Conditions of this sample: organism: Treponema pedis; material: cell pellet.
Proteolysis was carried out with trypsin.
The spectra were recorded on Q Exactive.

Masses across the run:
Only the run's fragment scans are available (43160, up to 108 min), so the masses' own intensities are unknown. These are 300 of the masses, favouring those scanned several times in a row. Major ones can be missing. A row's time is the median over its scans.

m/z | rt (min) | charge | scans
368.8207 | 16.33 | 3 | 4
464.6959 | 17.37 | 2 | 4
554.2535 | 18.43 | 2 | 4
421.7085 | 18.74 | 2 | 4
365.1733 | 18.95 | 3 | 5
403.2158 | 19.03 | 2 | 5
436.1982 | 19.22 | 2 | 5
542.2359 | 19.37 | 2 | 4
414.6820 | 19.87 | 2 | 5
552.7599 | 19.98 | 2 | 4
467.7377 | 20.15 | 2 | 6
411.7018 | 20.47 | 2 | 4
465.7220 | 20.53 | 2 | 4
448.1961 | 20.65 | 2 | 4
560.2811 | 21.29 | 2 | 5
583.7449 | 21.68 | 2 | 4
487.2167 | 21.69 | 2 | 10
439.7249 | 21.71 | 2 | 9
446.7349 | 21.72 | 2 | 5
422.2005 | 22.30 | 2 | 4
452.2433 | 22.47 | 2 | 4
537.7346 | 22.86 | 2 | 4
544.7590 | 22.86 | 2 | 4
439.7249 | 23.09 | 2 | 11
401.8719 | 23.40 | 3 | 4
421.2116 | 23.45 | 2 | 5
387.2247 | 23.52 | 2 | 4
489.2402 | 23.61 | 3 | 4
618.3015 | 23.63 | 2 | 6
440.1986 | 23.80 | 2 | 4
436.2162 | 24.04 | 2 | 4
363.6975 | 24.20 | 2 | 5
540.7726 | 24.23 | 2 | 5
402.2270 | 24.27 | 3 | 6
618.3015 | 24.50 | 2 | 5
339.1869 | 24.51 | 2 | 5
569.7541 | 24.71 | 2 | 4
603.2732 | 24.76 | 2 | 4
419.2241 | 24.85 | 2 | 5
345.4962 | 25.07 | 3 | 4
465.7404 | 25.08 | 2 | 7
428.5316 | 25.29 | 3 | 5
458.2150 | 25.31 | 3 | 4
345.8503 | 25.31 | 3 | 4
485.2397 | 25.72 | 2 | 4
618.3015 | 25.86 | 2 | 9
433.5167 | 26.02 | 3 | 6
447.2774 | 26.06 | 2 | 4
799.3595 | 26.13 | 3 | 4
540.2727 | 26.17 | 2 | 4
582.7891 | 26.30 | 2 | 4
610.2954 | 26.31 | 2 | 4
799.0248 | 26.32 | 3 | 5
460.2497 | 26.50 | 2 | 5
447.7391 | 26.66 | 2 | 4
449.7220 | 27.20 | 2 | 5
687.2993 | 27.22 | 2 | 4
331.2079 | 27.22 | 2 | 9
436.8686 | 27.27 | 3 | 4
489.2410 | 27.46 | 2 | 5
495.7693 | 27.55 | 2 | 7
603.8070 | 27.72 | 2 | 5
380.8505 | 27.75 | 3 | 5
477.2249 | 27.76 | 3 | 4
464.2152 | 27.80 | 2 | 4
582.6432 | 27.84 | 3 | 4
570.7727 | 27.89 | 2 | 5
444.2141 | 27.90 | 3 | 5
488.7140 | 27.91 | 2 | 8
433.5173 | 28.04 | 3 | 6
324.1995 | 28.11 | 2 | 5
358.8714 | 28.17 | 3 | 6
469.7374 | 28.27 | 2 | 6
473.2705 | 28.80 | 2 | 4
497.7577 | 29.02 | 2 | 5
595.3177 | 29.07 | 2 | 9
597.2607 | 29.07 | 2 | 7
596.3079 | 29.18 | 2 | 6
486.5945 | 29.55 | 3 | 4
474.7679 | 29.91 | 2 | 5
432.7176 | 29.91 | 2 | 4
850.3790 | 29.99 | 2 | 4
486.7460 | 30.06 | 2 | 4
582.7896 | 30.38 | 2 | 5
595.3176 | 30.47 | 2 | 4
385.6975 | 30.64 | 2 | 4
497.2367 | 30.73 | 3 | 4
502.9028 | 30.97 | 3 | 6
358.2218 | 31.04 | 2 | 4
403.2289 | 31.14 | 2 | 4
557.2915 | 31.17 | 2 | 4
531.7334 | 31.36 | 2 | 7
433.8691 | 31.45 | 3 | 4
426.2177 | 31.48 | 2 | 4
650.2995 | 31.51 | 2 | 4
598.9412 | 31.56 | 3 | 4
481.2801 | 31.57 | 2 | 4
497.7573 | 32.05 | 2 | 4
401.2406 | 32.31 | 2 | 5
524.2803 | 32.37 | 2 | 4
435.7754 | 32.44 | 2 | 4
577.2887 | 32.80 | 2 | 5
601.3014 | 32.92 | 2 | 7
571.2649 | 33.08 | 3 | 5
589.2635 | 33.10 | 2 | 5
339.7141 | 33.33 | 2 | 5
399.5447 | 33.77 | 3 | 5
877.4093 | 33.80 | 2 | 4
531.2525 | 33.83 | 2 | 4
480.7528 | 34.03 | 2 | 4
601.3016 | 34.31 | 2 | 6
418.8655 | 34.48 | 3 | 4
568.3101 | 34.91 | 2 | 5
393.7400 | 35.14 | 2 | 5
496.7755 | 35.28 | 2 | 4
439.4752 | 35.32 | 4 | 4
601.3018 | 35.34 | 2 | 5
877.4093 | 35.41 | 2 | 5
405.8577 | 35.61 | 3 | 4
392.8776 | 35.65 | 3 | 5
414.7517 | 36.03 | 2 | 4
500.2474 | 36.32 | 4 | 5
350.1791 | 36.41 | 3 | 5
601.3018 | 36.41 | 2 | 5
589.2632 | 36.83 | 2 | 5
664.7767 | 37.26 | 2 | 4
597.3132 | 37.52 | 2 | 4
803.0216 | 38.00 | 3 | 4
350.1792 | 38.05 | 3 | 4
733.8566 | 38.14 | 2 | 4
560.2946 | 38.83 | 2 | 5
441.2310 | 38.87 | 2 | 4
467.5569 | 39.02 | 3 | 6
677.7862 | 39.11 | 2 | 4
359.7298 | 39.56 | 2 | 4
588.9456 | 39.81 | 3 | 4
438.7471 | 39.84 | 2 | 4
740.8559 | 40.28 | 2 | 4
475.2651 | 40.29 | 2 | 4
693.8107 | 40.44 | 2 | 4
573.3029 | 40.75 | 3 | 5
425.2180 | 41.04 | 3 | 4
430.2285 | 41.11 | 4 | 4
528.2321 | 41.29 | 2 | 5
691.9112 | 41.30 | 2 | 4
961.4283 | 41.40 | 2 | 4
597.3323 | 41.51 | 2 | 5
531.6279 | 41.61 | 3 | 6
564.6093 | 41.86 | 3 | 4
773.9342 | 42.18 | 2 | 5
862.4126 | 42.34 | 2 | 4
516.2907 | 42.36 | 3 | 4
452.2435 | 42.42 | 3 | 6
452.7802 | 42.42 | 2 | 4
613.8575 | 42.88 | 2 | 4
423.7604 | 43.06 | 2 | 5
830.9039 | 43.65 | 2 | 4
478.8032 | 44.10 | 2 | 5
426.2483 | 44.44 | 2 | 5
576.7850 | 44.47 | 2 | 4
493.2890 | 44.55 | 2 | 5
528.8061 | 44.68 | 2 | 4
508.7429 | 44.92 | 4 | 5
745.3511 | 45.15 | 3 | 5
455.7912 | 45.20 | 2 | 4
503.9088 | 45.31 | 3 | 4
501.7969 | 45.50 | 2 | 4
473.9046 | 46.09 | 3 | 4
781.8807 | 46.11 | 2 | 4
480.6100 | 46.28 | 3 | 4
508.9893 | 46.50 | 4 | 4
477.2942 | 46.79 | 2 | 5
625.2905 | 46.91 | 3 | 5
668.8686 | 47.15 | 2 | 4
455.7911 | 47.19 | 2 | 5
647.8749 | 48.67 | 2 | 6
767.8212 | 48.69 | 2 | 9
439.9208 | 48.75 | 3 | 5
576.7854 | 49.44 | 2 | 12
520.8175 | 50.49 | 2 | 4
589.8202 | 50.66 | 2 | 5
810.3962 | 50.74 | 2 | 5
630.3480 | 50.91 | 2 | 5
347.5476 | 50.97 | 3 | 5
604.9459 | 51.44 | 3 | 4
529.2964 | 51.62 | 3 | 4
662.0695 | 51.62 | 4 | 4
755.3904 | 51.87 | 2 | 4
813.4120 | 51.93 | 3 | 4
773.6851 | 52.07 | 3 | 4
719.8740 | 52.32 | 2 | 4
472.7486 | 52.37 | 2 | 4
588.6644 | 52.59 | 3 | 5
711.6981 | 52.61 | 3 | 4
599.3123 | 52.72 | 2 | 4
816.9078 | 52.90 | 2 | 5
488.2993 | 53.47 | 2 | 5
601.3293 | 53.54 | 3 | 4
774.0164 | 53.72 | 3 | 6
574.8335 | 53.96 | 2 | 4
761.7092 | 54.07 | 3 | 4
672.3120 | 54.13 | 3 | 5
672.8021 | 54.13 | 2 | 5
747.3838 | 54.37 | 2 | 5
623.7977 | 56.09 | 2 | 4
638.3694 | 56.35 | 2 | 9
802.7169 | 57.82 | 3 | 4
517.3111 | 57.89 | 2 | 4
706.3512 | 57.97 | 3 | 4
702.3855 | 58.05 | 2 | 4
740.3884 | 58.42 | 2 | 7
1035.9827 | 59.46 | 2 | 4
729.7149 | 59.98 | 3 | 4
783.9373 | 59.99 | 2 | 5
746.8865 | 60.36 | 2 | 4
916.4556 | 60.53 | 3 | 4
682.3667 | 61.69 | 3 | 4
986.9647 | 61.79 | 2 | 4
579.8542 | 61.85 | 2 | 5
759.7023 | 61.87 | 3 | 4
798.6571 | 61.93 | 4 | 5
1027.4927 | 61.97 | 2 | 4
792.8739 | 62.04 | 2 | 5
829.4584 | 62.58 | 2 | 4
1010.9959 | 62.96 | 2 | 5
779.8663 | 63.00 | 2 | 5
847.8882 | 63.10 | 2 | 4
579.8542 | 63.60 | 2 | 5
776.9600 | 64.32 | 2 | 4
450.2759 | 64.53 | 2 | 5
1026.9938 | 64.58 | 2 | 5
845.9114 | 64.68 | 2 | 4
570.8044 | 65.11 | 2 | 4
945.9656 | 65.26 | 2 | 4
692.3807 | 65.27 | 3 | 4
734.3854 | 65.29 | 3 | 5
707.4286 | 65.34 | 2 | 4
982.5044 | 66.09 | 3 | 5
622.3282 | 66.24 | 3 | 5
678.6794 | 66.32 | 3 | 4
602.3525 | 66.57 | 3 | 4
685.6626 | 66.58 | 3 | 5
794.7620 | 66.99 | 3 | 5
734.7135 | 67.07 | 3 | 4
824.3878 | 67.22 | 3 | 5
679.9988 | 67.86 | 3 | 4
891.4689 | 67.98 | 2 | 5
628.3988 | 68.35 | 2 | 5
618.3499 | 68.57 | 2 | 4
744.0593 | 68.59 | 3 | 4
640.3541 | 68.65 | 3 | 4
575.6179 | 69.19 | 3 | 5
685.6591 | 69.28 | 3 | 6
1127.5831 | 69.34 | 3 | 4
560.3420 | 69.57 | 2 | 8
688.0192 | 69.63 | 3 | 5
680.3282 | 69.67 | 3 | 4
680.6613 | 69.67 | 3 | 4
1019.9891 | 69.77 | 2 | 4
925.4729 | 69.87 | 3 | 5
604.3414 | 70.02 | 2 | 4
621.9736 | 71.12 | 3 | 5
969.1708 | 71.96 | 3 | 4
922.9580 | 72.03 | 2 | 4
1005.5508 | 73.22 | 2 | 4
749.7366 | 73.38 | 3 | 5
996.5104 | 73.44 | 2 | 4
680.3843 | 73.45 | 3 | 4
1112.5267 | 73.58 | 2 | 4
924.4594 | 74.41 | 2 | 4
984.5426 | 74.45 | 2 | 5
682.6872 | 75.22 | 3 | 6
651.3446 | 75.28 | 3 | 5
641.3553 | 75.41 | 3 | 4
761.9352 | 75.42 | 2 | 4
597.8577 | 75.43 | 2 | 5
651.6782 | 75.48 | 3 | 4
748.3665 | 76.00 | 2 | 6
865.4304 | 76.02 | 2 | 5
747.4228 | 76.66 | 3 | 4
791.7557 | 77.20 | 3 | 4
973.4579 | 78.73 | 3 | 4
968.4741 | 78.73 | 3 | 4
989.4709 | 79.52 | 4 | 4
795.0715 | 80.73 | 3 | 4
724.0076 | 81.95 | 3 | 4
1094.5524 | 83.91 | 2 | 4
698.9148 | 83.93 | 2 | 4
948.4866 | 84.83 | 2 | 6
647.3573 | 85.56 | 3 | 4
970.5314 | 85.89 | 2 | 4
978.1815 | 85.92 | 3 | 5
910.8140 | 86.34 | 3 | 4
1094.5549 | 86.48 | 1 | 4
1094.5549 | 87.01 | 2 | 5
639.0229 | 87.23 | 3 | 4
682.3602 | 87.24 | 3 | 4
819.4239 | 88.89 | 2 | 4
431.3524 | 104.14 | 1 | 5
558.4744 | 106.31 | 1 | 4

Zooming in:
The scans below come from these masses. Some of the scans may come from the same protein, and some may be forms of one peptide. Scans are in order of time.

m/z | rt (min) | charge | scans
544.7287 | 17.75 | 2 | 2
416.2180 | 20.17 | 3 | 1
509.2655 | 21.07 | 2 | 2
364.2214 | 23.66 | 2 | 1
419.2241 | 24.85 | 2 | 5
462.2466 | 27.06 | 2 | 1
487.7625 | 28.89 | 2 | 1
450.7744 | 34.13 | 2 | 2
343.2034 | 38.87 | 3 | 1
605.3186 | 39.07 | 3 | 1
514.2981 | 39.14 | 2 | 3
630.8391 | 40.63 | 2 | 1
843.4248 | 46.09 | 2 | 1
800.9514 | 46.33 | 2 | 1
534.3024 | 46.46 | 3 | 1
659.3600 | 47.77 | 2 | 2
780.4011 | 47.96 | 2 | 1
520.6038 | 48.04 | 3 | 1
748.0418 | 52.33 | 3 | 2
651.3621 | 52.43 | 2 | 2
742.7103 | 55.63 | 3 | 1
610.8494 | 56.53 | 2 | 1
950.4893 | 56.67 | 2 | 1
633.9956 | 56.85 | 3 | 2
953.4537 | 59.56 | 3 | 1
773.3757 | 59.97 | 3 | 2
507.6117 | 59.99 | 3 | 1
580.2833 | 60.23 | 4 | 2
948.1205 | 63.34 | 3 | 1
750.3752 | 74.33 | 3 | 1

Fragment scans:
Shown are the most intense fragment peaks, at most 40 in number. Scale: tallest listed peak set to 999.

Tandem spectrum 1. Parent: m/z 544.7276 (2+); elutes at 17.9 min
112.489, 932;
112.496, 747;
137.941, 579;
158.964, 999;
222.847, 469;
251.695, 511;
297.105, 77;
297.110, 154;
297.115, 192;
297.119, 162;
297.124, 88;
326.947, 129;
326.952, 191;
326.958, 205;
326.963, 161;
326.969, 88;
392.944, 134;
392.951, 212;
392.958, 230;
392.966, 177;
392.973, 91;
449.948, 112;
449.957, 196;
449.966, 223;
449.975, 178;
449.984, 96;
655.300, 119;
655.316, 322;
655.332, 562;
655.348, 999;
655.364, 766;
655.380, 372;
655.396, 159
Fragment ions: none
Candidates: unidentified

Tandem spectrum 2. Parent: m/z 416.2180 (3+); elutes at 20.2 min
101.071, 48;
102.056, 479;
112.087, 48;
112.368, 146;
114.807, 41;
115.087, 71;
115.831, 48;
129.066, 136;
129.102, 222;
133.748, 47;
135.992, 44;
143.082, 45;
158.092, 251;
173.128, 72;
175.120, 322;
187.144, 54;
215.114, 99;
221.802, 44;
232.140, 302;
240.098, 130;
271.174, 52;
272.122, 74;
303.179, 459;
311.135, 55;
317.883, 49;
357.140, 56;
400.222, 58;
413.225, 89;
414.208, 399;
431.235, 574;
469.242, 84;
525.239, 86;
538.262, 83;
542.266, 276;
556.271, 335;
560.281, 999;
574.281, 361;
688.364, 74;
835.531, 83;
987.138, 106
Fragment ions: 101.07: imm Q; 102.06: imm E; 112.09: imm R-17; 115.09: int AA-28; 129.07: int AG; 143.08: int AA; 158.09: y1-17; 175.12: y1; 215.11: y2-17; 232.14: y2; 271.17: b3; 303.18: y3; 400.22: b4; 413.23: y4-18; 414.21: y4-17; 431.24: y4; 469.24: b5-18; 542.27: y5-18; 556.27: b6-18; 560.28: y5; 574.28: b6
Candidates:
- KAAESSIEQAGR (99%)

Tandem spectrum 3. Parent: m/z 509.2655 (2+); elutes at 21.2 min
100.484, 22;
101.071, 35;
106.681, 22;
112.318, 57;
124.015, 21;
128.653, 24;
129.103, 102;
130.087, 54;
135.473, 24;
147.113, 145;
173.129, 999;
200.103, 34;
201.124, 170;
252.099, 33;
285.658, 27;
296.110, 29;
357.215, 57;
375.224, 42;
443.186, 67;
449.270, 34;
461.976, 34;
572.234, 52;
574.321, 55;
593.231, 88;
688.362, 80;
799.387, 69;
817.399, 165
Fragment ions: 101.07: imm Q; 129.10: y1-18; 130.09: y1-17; 147.11: y1; 173.13: a2; 200.10: int AQ; 201.12: b2; 357.22: y3-18; 375.22: y3; 443.19: int ENAQ; 574.32: y5; 688.36: y6; 799.39: y7-18; 817.40: y7
Candidates:
- SLENAQEVK (99%)

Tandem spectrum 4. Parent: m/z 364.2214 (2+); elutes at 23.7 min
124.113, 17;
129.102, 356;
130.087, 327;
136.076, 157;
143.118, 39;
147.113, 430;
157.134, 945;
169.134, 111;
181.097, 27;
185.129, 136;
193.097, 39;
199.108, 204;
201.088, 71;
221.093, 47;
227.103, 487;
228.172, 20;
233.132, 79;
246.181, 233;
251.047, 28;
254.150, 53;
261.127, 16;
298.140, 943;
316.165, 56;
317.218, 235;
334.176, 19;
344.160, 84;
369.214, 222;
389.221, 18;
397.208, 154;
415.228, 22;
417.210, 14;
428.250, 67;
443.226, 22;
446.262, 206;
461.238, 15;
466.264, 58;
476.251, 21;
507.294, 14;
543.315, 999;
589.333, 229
Fragment ions: 129.10: y1-18; 130.09: y1-17; 147.11: y1; 157.13: a2; 185.13: b2; 199.11: int PE-28; 201.09: int EA; 227.10: int PE; 228.17: y2-18; 246.18: y2; 298.14: int PEA; 317.22: y3; 397.21: int PEAV; 428.25: y4-18; 446.26: y4; 543.32: y5
Candidates:
- ALPEAVK (90%)

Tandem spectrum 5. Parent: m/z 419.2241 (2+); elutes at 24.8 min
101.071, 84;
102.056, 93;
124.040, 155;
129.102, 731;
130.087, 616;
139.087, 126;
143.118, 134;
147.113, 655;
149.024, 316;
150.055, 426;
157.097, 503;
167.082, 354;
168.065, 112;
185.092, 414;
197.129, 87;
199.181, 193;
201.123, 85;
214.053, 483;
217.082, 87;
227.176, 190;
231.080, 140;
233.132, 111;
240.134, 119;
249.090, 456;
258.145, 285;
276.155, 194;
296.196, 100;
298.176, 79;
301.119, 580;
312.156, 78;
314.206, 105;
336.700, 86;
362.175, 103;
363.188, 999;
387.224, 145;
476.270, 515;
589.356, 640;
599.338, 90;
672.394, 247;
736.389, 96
Fragment ions: 102.06: imm E; 129.10: y1-18; 130.09: y1-17; 147.11: y1; 185.09: b2-64; 199.18: int LL-28; 201.12: int LS; 217.08: int SE; 227.18: int LL; 231.08: b2-18; 249.09: b2; 258.15: y2-18; 276.16: y2; 296.20: int LLS-18; 298.18: b3-64; 314.21: int LLS; 362.18: b3; 363.19: y3; 387.22: prec-64(2+); 476.27: y4; 589.36: y5; 672.39: y6-64; 736.39: y6
Candidates:
- TM[Oxidation]LLSEK (99%)

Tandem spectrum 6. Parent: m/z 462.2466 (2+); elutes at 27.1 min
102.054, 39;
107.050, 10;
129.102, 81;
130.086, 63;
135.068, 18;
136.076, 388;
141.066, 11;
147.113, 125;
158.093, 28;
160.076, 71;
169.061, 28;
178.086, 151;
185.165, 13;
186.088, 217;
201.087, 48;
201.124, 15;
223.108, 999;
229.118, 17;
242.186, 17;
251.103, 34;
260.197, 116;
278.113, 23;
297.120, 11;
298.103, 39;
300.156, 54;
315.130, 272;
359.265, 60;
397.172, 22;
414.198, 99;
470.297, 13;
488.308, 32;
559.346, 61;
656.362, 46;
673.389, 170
Fragment ions: 102.05: imm E; 129.10: y1-18; 130.09: y1-17; 136.08: imm Y; 147.11: y1; 158.09: int NA-28; 186.09: int NA; 201.09: int AE; 201.12: int EV-28; 223.11: a2; 229.12: int EV; 242.19: y2-18; 251.10: b2; 260.20: y2; 278.11: int YN; 297.12: int NAE-18; 300.16: int AEV; 315.13: int NAE; 359.27: y3; 414.20: int NAEV; 470.30: y4-18; 488.31: y4; 559.35: y5; 656.36: y6-17; 673.39: y6
Candidates:
- SYNAEVLK (99%)

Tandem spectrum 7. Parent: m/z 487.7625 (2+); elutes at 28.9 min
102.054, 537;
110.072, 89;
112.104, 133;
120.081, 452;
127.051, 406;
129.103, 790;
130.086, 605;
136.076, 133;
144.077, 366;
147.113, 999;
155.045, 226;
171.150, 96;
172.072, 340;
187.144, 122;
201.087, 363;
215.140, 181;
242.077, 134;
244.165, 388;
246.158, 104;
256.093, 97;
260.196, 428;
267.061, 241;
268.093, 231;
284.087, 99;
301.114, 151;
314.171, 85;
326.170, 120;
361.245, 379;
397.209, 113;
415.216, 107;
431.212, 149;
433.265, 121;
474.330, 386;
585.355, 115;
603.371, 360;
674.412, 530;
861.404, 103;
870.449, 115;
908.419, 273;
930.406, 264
Fragment ions: 102.05: imm E; 129.10: y1-18; 130.09: y1-17; 144.08: a2; 147.11: y1; 155.05: b2-17; 172.07: b2; 187.14: int LT-28; 201.09: int EA; 215.14: int LT; 260.20: y2; 284.09: b3-17; 301.11: b3; 314.17: int AEL; 361.25: y3; 415.22: int AELT; 474.33: y4; 603.37: y5; 674.41: y6
Candidates:
- NGEAELTLK (99%)

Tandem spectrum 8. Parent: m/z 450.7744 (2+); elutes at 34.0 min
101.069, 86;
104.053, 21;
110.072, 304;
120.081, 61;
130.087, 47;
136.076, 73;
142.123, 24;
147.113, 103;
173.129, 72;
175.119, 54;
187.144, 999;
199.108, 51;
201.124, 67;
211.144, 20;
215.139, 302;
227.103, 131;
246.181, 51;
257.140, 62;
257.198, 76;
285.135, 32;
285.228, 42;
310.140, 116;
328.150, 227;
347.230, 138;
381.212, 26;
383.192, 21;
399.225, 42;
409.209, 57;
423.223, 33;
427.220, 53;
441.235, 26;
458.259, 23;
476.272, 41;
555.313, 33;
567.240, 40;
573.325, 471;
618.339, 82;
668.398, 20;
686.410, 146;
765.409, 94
Fragment ions: 130.09: y1-17; 147.11: y1; 173.13: int TV-28; 187.14: a2; 199.11: int PE-28; 201.12: int TV; 211.14: int IP; 215.14: b2; 227.10: int PE; 246.18: y2; 310.14: int PET-18; 328.15: int PET; 347.23: y3; 427.22: int PETV; 441.24: int IPET; 458.26: y4-18; 476.27: y4; 555.31: y5-18; 573.33: y5; 668.40: y6-18; 686.41: y6
Candidates:
- TLIPETVK (99%)

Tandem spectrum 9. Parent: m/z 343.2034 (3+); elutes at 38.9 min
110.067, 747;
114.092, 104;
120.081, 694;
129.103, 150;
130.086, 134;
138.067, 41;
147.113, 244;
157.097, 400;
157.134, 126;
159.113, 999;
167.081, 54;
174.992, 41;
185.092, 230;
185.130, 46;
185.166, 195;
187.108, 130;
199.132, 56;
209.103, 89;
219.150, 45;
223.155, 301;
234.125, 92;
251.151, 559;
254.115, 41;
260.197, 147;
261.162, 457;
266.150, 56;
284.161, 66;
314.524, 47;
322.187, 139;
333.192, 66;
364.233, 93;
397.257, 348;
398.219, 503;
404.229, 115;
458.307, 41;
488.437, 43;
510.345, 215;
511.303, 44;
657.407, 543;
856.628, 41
Fragment ions: 120.08: imm F; 129.10: y1-18; 130.09: y1-17; 147.11: y1; 157.10: a2; 167.08: b2-18; 185.09: b2; 199.13: y3(2+); 254.12: b3-18; 260.20: y2; 266.15: int PSV-18; 284.16: int PSV; 364.23: int LHI; 397.26: y3; 398.22: int FLH; 510.35: y4; 511.30: int FLHI; 657.41: y5
Candidates:
- SPSVFLHIK (99%)

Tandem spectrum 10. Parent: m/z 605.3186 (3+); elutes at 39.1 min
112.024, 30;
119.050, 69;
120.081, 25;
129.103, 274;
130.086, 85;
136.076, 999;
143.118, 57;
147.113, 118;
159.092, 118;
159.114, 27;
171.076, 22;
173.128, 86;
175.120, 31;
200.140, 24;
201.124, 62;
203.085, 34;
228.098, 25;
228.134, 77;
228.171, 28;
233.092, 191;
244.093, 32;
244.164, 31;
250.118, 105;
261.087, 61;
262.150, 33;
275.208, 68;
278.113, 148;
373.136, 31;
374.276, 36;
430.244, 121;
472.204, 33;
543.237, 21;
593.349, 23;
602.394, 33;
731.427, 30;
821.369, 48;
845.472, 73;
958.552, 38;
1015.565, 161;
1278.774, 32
Fragment ions: 129.10: y1-18; 130.09: y1-17; 136.08: imm Y; 147.11: y1; 200.14: int LN-28; 228.13: int LN; 228.17: int VK; 244.09: int NE; 250.12: a2; 261.09: b2-17; 275.21: y2; 278.11: b2; 373.14: int NEE; 374.28: y3; 472.20: int NEEV; 593.35: y11(2+); 602.39: y5; 731.43: y6; 845.47: y7; 958.55: y8; 1015.57: y9
Candidates:
- YNYSTGLGLNEEVVKK (99%)

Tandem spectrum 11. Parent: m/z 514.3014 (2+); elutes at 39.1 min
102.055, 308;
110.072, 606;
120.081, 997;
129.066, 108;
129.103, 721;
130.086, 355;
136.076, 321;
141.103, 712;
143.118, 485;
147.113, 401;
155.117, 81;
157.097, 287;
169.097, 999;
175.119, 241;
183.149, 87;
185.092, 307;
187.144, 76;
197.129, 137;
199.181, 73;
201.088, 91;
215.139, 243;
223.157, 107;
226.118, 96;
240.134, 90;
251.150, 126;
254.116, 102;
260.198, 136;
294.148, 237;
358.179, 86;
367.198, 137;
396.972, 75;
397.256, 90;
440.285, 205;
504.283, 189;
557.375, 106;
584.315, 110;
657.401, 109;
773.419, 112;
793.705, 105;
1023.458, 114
The same neutral mass as scan 9, in a different charge state and at about the same time. Recurring here: scan 9's b2, y1, y2 and y3.
Fragment ions: 110.07: imm H; 120.08: imm F; 129.10: y1-18; 130.09: y1-17; 147.11: y1; 157.10: a2; 185.09: b2; 254.12: b3-18; 260.20: y2; 397.26: y3
Candidates:
- SPSVFLHIK (98%)

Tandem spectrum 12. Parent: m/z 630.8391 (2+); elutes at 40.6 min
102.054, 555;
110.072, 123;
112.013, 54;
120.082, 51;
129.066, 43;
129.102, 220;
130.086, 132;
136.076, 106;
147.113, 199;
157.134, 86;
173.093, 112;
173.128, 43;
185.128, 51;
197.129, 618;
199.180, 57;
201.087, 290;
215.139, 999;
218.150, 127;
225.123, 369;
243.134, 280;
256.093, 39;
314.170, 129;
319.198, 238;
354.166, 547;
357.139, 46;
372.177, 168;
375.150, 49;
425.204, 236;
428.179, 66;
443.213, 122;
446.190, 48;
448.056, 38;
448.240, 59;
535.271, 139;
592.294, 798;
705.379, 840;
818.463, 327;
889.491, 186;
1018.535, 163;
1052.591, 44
Fragment ions: 102.05: a1; 129.10: y1-18; 130.09: y1-17; 147.11: y1; 157.13: int AI-28; 173.09: int TA; 185.13: int AI; 201.09: int EA; 215.14: a2; 218.15: y2; 225.12: b2-18; 243.13: b2; 314.17: int LEA; 319.20: y3; 354.17: b3-18; 372.18: b3; 375.15: int GSET; 425.20: b4-18; 443.21: b4; 448.24: y4; 535.27: y5; 592.29: y6; 705.38: y7; 818.46: y8; 889.49: y9; 1018.54: y10
Candidates:
- ELEAIIGSETAK (99%)

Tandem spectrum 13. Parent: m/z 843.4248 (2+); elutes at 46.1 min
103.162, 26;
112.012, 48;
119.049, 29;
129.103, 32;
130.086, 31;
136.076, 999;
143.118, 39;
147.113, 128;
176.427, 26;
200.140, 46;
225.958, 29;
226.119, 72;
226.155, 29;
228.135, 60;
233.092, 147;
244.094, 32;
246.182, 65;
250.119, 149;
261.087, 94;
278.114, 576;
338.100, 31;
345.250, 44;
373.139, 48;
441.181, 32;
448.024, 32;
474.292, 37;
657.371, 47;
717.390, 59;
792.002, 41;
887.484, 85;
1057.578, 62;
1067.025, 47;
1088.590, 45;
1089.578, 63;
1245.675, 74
Compared with scan 10, this peptide measures about 128.10 Da lighter. Recurring here: that scan's b2 and y1. Shifted by that mass: that scan's y3 to 246.18 (y2 here), y5 to 474.29 (y4 here), y9 to 887.48 (y8 here).
Fragment ions: 129.10: y1-18; 130.09: y1-17; 136.08: imm Y; 147.11: y1; 200.14: int LN-28; 228.14: int LN; 244.09: int NE; 246.18: y2; 250.12: a2; 261.09: b2-17; 278.11: b2; 345.25: y3; 373.14: int NEE; 441.18: b3; 474.29: y4; 887.48: y8; 1057.58: y10; 1245.68: y12
Candidates:
- YNYSTGLGLNEEVVK (99%)

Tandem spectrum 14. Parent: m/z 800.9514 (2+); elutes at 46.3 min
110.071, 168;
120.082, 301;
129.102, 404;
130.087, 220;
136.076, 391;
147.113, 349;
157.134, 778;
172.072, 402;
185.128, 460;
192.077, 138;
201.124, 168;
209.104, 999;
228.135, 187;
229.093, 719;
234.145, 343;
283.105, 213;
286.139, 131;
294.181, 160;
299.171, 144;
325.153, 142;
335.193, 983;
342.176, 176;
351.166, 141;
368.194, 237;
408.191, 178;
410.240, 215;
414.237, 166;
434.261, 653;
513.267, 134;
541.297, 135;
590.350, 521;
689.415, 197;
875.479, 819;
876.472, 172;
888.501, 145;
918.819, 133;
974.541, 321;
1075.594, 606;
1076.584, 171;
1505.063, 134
Fragment ions: 129.10: y1-18; 130.09: y1-17; 147.11: y1; 157.13: a2; 172.07: int NG; 185.13: b2; 201.12: int TV; 228.14: int LN; 229.09: int NGG; 234.15: y2; 286.14: int VGE; 299.17: b3; 335.19: y3; 342.18: int LNGG; 434.26: y4; 590.35: y6; 689.42: y7; 875.48: y9; 974.54: y10; 1075.59: y11
Candidates:
- ALNGGLTVGEVGVVTSK (99%)

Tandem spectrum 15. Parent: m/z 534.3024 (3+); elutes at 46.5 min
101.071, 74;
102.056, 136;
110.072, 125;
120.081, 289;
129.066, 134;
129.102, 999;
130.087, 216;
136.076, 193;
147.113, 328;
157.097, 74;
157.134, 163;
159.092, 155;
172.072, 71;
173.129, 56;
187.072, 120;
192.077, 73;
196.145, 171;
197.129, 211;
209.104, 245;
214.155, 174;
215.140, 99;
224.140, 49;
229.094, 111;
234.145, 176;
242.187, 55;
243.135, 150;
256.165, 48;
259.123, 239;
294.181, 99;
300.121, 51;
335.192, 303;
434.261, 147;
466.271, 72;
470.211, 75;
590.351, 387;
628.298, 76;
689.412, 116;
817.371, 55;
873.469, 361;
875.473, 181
The same neutral mass as scan 14, in a different charge state and at about the same time. Recurring here: scan 14's y1, y2, y3, y4 and y6.
Fragment ions: 102.06: imm E; 129.10: y1-18; 130.09: y1-17; 147.11: y1; 157.13: a2; 229.09: int NGG; 234.15: y2; 256.17: int VGV; 335.19: y3; 434.26: y4; 590.35: y6
Candidates:
- ALNGGLTVGEVGVVTSK (90%)

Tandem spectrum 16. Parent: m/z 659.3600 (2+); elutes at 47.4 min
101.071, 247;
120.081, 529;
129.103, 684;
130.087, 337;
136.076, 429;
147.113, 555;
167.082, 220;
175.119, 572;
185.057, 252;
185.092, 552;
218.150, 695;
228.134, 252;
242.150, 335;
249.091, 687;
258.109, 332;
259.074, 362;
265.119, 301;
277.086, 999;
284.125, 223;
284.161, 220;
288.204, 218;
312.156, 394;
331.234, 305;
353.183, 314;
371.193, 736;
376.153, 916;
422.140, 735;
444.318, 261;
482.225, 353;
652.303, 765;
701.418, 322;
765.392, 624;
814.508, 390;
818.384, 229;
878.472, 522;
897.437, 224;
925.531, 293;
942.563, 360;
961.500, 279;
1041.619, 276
Fragment ions: 101.07: imm Q; 129.10: y1-18; 130.09: y1-17; 147.11: y1; 218.15: y2; 249.09: a2; 259.07: b2-18; 277.09: b2; 312.16: b3-64; 331.23: y3; 353.18: int LQE-18; 371.19: int LQE; 376.15: b3; 444.32: y4; 701.42: y6; 814.51: y7; 925.53: y8-17; 942.56: y8
Candidates:
- M[Oxidation]EVQLQELIAK (99%)

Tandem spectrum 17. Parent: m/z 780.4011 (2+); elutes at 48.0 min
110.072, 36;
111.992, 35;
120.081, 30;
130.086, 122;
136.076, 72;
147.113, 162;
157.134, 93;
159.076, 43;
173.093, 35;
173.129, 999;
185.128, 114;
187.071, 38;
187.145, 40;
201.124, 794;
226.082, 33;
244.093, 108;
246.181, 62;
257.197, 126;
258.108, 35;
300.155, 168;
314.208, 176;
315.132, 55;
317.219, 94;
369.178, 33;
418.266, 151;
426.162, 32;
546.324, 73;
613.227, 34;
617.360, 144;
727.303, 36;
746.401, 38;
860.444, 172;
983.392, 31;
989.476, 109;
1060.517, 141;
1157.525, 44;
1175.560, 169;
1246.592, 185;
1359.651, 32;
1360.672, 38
Fragment ions: 130.09: y1-17; 147.11: y1; 157.13: int IA-28; 159.08: int AD-28; 173.09: int TA; 173.13: a2; 185.13: int IA; 187.07: int AD; 201.12: b2; 226.08: int EN-18; 244.09: int EN; 246.18: y2; 258.11: int ADA; 300.16: int IAD; 314.21: b3; 315.13: int AEN; 317.22: y3; 418.27: y4; 546.32: y5; 617.36: y6; 746.40: y7; 860.44: y8; 989.48: y9; 1060.52: y10; 1157.53: y11-18; 1175.56: y11; 1246.59: y12; 1359.65: y13
Candidates:
- SIIADAENEAQTAVK (99%)

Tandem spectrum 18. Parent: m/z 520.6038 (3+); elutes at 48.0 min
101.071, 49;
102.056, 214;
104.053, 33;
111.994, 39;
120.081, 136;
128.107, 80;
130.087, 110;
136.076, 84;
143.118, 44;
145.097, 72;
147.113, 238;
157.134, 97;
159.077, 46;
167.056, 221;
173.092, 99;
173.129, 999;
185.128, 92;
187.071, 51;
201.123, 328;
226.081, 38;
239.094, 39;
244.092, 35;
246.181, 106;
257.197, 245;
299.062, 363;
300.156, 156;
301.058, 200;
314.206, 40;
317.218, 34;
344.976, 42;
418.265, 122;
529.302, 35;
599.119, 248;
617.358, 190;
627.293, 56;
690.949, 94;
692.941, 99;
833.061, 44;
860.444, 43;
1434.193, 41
Same neutral mass as scan 17, at another charge and at about the same time. The peaks in common include scan 17's b2, b3, y1, y2, y3, y4, y6 and y8.
Fragment ions: 101.07: imm Q; 102.06: imm E; 130.09: y1-17; 145.10: int TA-28; 147.11: y1; 157.13: int IA-28; 159.08: int AD-28; 173.09: int TA; 173.13: a2; 185.13: int IA; 187.07: int AD; 201.12: b2; 226.08: int EN-18; 244.09: int EN; 246.18: y2; 300.16: int IAD; 314.21: b3; 317.22: y3; 418.27: y4; 529.30: y5-17; 617.36: y6; 860.44: y8
Candidates:
- SIIADAENEAQTAVK (99%)

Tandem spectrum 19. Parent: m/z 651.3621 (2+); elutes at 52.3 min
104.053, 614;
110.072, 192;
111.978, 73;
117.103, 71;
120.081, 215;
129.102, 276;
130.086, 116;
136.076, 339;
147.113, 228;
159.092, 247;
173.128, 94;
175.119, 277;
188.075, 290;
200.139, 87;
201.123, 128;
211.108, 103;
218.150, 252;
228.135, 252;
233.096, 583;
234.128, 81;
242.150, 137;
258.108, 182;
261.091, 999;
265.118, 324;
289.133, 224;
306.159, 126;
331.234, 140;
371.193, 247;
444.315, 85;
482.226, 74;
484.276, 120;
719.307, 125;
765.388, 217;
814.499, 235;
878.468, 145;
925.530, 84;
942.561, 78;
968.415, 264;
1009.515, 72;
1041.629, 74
Against scan 16, this peptide measures about 16.00 Da lighter. Shared peaks include scan 16's y1, y2, y3, y4, y7 and y8. Shifted by that mass: that scan's b2 to 261.09.
Fragment ions: 104.05: imm M; 129.10: y1-18; 130.09: y1-17; 147.11: y1; 200.14: y2-18; 201.12: y2-17; 218.15: y2; 228.14: int VQ; 233.10: a2; 242.15: int QL; 258.11: int QE; 261.09: b2; 331.23: y3; 371.19: int LQE; 444.32: y4; 484.28: int LQEL; 814.50: y7; 925.53: y8-17; 942.56: y8; 1041.63: y9
Candidates:
- MEVQLQELIAK (99%)

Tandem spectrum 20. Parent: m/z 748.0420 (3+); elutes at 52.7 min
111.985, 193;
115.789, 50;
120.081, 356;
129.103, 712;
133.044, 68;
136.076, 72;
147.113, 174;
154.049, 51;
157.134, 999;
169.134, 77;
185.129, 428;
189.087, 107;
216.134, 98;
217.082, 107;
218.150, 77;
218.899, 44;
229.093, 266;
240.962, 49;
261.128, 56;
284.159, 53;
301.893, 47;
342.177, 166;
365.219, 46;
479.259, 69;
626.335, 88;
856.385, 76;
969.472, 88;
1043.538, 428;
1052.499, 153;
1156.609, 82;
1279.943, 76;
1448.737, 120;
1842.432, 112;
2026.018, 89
Fragment ions: 120.08: imm F; 129.10: y1-18; 147.11: y1; 157.13: a2; 185.13: b2; 189.09: int SE-28; 216.13: int SK; 217.08: int SE; 218.15: y2; 261.13: int IM[Oxidation]; 284.16: int PSV; 365.22: y3; 479.26: y4; 626.34: y5; 856.39: y7; 969.47: y8; 1448.74: y13-64
Candidates:
- ALSEGGSKPSVIM[Oxidation]IDDFNFAK (90%)

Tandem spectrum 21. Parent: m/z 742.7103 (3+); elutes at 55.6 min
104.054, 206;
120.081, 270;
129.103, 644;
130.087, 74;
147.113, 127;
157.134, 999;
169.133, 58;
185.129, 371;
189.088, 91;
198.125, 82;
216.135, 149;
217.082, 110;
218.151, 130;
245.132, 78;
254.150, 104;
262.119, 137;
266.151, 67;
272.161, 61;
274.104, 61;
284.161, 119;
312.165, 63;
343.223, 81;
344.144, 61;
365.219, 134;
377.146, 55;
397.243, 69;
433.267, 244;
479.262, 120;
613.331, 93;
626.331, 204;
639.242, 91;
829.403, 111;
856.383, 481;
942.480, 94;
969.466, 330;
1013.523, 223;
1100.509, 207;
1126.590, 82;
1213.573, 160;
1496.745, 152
Compared with scan 20, the neutral mass is about 16.00 Da lighter. Recurring here: scan 20's b2, y1, y2, y3, y4, y5, y7 and y8.
Fragment ions: 104.05: imm M; 120.08: imm F; 129.10: y1-18; 130.09: y1-17; 147.11: y1; 157.13: a2; 185.13: b2; 189.09: int SE-28; 198.13: int SK-18; 216.14: int SK; 217.08: int SE; 218.15: y2; 245.13: int IM; 254.15: b3-18; 262.12: int FN; 266.15: int PSV-18; 272.16: b3; 274.10: int SEG; 284.16: int PSV; 344.14: int IDD; 365.22: y3; 377.15: int DFN; 397.24: int PSVI; 479.26: y4; 626.33: y5; 856.38: y7; 969.47: y8; 1013.52: b11; 1100.51: y9; 1496.75: y13
Candidates:
- ALSEGGSKPSVIMIDDFNFAK (99%)

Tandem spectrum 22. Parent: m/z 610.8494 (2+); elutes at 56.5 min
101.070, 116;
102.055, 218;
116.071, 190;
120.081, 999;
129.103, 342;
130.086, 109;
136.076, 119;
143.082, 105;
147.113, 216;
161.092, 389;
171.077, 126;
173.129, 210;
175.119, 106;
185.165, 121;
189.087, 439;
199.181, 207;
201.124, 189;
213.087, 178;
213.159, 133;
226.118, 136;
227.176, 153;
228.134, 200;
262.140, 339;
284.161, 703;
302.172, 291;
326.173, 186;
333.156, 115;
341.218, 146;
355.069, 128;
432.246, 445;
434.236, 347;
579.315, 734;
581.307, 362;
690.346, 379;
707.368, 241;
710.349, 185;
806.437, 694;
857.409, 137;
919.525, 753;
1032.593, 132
Fragment ions: 101.07: imm Q; 120.08: imm F; 129.10: y1-18; 130.09: y1-17; 147.11: y1; 161.09: a2; 171.08: b2-18; 173.13: int SI-28; 185.17: int LV-28; 189.09: b2; 199.18: int IL-28; 201.12: int SI; 213.16: int LV; 227.18: int IL; 228.13: int VQ; 262.14: y2; 284.16: b3-18; 302.17: b3; 333.16: int QFG; 341.22: int LVQ; 432.25: y4; 579.32: y5; 690.35: y6-17; 707.37: y6; 806.44: y7; 919.53: y8
Candidates:
- TSILVQFGLDK (99%)

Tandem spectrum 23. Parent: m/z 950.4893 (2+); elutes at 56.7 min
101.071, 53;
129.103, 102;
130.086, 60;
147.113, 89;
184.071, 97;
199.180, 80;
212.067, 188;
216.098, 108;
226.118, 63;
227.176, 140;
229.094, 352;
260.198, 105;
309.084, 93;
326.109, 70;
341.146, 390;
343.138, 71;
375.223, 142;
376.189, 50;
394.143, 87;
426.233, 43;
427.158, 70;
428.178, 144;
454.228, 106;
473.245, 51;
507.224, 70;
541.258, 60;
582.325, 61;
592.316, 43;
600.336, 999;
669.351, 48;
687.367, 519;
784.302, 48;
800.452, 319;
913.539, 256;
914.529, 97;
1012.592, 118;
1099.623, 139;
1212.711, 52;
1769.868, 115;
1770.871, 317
Fragment ions: 101.07: imm Q; 129.10: y1-18; 130.09: y1-17; 147.11: y1; 199.18: int IL-28; 212.07: b2-17; 216.10: int NT; 226.12: int PQ; 227.18: int IL; 229.09: b2; 260.20: y2; 326.11: b3-17; 341.15: int PQD; 343.14: b3; 375.22: y3; 426.23: int LSPQ; 427.16: b4-17; 428.18: int SPQD; 454.23: int PQDL; 582.33: y5-18; 600.34: y5; 669.35: y6-18; 687.37: y6; 784.30: b7-17; 800.45: y7; 913.54: y8; 1012.59: y9; 1099.62: y10; 1212.71: y11
Candidates:
- NNNTEDLSVILSPQDLK (99%)

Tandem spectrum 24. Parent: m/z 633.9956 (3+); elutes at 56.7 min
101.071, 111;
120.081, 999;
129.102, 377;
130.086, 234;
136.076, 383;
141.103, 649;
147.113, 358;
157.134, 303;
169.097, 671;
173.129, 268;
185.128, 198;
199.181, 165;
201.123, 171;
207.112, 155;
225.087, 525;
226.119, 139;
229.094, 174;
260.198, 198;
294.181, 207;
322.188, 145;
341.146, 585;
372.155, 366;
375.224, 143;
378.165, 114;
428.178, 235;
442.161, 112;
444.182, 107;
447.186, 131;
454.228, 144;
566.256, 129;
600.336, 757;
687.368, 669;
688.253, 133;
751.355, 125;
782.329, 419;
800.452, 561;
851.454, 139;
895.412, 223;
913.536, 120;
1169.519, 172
The same neutral mass as scan 23, in a different charge state and at about the same time. The peaks in common include that scan's b2, y1, y2, y3, y5, y6, y7 and y8.
Fragment ions: 101.07: imm Q; 129.10: y1-18; 130.09: y1-17; 147.11: y1; 229.09: b2; 260.20: y2; 341.15: int PQD; 375.22: y3; 428.18: int SPQD; 444.18: b4; 454.23: int PQDL; 600.34: y5; 687.37: y6; 688.25: b6; 800.45: y7; 913.54: y8
Candidates:
- NNNTEDLSVILSPQDLK (99%)

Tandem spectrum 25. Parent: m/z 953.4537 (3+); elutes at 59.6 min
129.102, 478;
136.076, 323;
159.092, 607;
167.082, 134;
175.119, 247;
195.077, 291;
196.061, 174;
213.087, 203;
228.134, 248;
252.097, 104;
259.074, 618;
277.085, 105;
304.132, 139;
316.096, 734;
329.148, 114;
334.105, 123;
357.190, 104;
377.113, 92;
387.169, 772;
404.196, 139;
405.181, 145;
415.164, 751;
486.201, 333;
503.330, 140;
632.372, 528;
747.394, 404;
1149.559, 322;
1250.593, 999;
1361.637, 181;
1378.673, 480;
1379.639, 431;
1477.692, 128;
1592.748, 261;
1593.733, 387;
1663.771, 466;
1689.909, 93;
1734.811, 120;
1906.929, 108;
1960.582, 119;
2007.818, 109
Fragment ions: 136.08: imm Y; 159.09: imm W; 175.12: y1; 213.09: b2-64; 228.13: int VQ; 259.07: b2-18; 277.09: b2; 304.13: int M[Oxidation]GV; 316.10: b3-18; 329.15: int AAAD; 334.11: b3; 357.19: int AVW; 415.16: b4-18; 486.20: b5-18; 503.33: y4; 632.37: y5; 747.39: y6; 1149.56: y9; 1250.59: y10; 1361.64: y11-17; 1378.67: y11; 1592.75: y13; 1663.77: y14; 1734.81: y15; 1906.93: y17
Candidates:
- EM[Oxidation]GVAVWYTAAADVQTC[Carbamidomethyl]EIDESLKR (99%)

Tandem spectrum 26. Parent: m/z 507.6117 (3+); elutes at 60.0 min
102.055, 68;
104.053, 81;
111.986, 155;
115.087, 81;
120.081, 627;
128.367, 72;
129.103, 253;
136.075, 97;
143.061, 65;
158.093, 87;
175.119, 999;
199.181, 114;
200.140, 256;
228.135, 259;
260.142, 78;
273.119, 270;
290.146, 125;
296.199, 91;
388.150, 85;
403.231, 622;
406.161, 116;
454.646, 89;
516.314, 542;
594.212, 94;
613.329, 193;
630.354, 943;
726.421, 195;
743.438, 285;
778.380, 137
Fragment ions: 102.06: imm E; 104.05: imm M; 120.08: imm F; 158.09: y1-17; 175.12: y1; 200.14: int LN-28; 228.14: int LN; 260.14: b2; 273.12: y2-17; 290.15: y2; 388.15: int EEF-18; 403.23: y3; 406.16: int EEF; 516.31: y4; 613.33: y5-17; 630.35: y5; 726.42: y6-17; 743.44: y6; 778.38: b6
Candidates:
- MKEEFILNLIDR (98%)

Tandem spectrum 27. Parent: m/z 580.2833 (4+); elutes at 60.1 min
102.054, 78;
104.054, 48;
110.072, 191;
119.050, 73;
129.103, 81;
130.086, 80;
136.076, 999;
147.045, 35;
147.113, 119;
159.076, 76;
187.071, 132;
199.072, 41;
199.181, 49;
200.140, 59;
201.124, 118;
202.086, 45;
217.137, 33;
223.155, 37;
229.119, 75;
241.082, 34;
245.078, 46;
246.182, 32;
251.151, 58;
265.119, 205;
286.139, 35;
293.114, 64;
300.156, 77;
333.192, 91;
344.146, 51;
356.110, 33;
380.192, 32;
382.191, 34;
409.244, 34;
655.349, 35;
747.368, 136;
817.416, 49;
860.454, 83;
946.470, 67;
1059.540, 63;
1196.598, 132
Fragment ions: 102.05: imm E; 104.05: imm M; 110.07: imm H; 129.10: y1-18; 130.09: y1-17; 136.08: imm Y; 147.11: y1; 201.12: int DL-28; 223.16: int LH-28; 229.12: int DL; 245.08: int ED; 246.18: y2; 251.15: int LH; 265.12: a2; 293.11: b2; 344.15: int DLD; 380.19: int HLE; 382.19: int MLH; 409.24: y3; 655.35: y11(2+); 817.42: y7; 946.47: y8; 1059.54: y9; 1196.60: y10
Candidates:
- YEEDLDIMLHLEHVGDYVK (99%)

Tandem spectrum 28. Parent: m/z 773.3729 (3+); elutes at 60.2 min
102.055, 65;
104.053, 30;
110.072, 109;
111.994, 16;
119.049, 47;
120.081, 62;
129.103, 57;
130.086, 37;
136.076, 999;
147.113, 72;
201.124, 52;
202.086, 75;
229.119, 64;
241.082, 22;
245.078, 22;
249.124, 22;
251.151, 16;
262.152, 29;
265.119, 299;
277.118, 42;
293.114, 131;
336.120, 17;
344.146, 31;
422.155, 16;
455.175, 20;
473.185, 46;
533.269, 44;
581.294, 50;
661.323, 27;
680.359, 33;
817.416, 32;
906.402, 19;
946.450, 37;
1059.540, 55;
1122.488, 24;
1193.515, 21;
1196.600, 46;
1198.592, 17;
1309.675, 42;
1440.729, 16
Same neutral mass as scan 27, at another charge and at about the same time. The peaks in common include that scan's b2, y1, y7, y8, y9 and y10.
Fragment ions: 102.06: imm E; 104.05: imm M; 110.07: imm H; 129.10: y1-18; 130.09: y1-17; 136.08: imm Y; 147.11: y1; 201.12: int DL-28; 229.12: int DL; 245.08: int ED; 251.15: int LH; 265.12: a2; 293.11: b2; 336.12: int GDY; 344.15: int DLD; 422.16: b3; 473.19: int EDLD; 581.29: y5; 680.36: y6; 817.42: y7; 946.45: y8; 1059.54: y9; 1122.49: b9; 1196.60: y10; 1309.68: y11; 1440.73: y12
Candidates:
- YEEDLDIMLHLEHVGDYVK (99%)

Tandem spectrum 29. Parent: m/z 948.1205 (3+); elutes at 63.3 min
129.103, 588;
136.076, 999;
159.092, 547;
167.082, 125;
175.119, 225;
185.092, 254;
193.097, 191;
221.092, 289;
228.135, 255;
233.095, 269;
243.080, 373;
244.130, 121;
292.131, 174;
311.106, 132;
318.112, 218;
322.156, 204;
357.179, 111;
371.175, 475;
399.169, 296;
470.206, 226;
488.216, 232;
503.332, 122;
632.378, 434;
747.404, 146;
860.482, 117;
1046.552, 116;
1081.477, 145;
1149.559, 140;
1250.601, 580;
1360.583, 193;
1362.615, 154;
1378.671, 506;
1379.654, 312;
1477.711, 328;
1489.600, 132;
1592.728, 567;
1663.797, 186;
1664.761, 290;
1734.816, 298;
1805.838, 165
Compared with scan 25, the neutral mass is about 16.00 Da lighter. Shared peaks include that scan's y1, y4, y5, y6, y9, y11, y14 and y15. Shifted by that mass: that scan's b3 to 318.11.
Fragment ions: 136.08: imm Y; 159.09: imm W; 175.12: y1; 228.14: int VQ; 233.10: a2; 243.08: b2-18; 244.13: int TAA; 318.11: b3; 357.18: int AADV; 399.17: b4-18; 470.21: b5-18; 488.22: b5; 503.33: y4; 632.38: y5; 747.40: y6; 860.48: y7; 1149.56: y9; 1250.60: b12; 1378.67: y11; 1477.71: y12; 1592.73: b15; 1663.80: y14; 1734.82: y15; 1805.84: y16
Candidates:
- EMGVAVWYTAAADVQTC[Carbamidomethyl]EIDESLKR (99%)

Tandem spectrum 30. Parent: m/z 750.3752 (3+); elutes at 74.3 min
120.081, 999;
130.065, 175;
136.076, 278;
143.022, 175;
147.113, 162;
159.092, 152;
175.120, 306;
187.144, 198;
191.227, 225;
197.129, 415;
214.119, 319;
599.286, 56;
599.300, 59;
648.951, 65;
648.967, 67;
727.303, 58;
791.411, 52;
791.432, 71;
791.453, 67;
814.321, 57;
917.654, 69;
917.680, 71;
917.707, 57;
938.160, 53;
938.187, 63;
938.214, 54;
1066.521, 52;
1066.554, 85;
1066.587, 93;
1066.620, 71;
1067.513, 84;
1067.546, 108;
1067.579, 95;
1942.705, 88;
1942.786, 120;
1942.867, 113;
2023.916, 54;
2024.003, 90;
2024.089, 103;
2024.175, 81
Fragment ions: none
Candidates: unassigned

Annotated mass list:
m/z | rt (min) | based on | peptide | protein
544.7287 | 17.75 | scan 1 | not assigned | -
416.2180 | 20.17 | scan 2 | KAAESSIEQAGR | atpE
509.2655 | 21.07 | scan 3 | SLENAQEVK | KaiC-like domain-containing protein (S5ZN64)
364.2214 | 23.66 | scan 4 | ALPEAVK | KaiC-like domain-containing protein (S5ZN64)
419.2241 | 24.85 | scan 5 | TM[Oxidation]LLSEK | KaiC-like domain-containing protein (S5ZN64)
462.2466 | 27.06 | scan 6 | SYNAEVLK | atpE
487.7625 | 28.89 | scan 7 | NGEAELTLK | accB
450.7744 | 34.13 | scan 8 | TLIPETVK | atpE
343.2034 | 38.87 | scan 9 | SPSVFLHIK | accB
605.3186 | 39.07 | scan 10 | YNYSTGLGLNEEVVKK | sufB
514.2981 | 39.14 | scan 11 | SPSVFLHIK | accB
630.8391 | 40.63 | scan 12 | ELEAIIGSETAK | atpE
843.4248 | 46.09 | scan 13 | YNYSTGLGLNEEVVK | sufB
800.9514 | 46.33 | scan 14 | ALNGGLTVGEVGVVTSK | KaiC-like domain-containing protein (S5ZN64)
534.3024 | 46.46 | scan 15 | ALNGGLTVGEVGVVTSK | KaiC-like domain-containing protein (S5ZN64)
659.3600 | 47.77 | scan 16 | M[Oxidation]EVQLQELIAK | atpE
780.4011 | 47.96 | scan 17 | SIIADAENEAQTAVK | atpE
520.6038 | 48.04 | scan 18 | SIIADAENEAQTAVK | atpE
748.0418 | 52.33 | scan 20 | ALSEGGSKPSVIM[Oxidation]IDDFNFAK | KaiC-like domain-containing protein (S5ZN64)
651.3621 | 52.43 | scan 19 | MEVQLQELIAK | atpE
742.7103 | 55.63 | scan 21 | ALSEGGSKPSVIMIDDFNFAK | KaiC-like domain-containing protein (S5ZN64)
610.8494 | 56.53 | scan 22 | TSILVQFGLDK | KaiC-like domain-containing protein (S5ZN64)
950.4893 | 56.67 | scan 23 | NNNTEDLSVILSPQDLK | atpE
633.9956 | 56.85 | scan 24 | NNNTEDLSVILSPQDLK | atpE
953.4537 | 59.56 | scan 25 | EM[Oxidation]GVAVWYTAAADVQTC[Carbamidomethyl]EIDESLKR | KaiC-like domain-containing protein (S5ZN64)
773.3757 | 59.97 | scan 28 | YEEDLDIMLHLEHVGDYVK | KaiC-like domain-containing protein (S5ZN64)
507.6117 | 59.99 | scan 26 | MKEEFILNLIDR | accB
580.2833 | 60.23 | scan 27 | YEEDLDIMLHLEHVGDYVK | KaiC-like domain-containing protein (S5ZN64)
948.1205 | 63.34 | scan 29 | EMGVAVWYTAAADVQTC[Carbamidomethyl]EIDESLKR | KaiC-like domain-containing protein (S5ZN64)
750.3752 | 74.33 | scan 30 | not assigned | -

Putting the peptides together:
- Scans 2, 6, 8, 12, 16, 17, 18, 19, 23 and 24: 7 peptides of V-type ATP synthase subunit E (atpE, S6A019, Treponema pedis). These scans cover residues 1-11, 37-51, 62-73, 86-113 and 118-134 of its 205 residues.
- Scans 3, 4, 5, 14, 15, 20, 21, 22, 25, 27, 28 and 29: 8 peptides of KaiC-like domain-containing protein (TPE_1537, S5ZN64, Treponema pedis). These scans cover residues 18-34, 40-50, 85-93, 121-148, 156-199 and 221-227 of its 227 residues.
- Scans 7, 9, 11 and 26: 3 peptides of Biotin carboxyl carrier protein of acetyl-CoA carboxylase (accB, S6A4K0, Treponema pedis). These scans cover residues 1-12 and 16-33 of its 175 residues.
- Scans 10 and 13: 2 peptides of FeS assembly protein SufB (sufB, S6A8L7, Treponema pedis). These scans cover residues 49-64 of its 494 residues.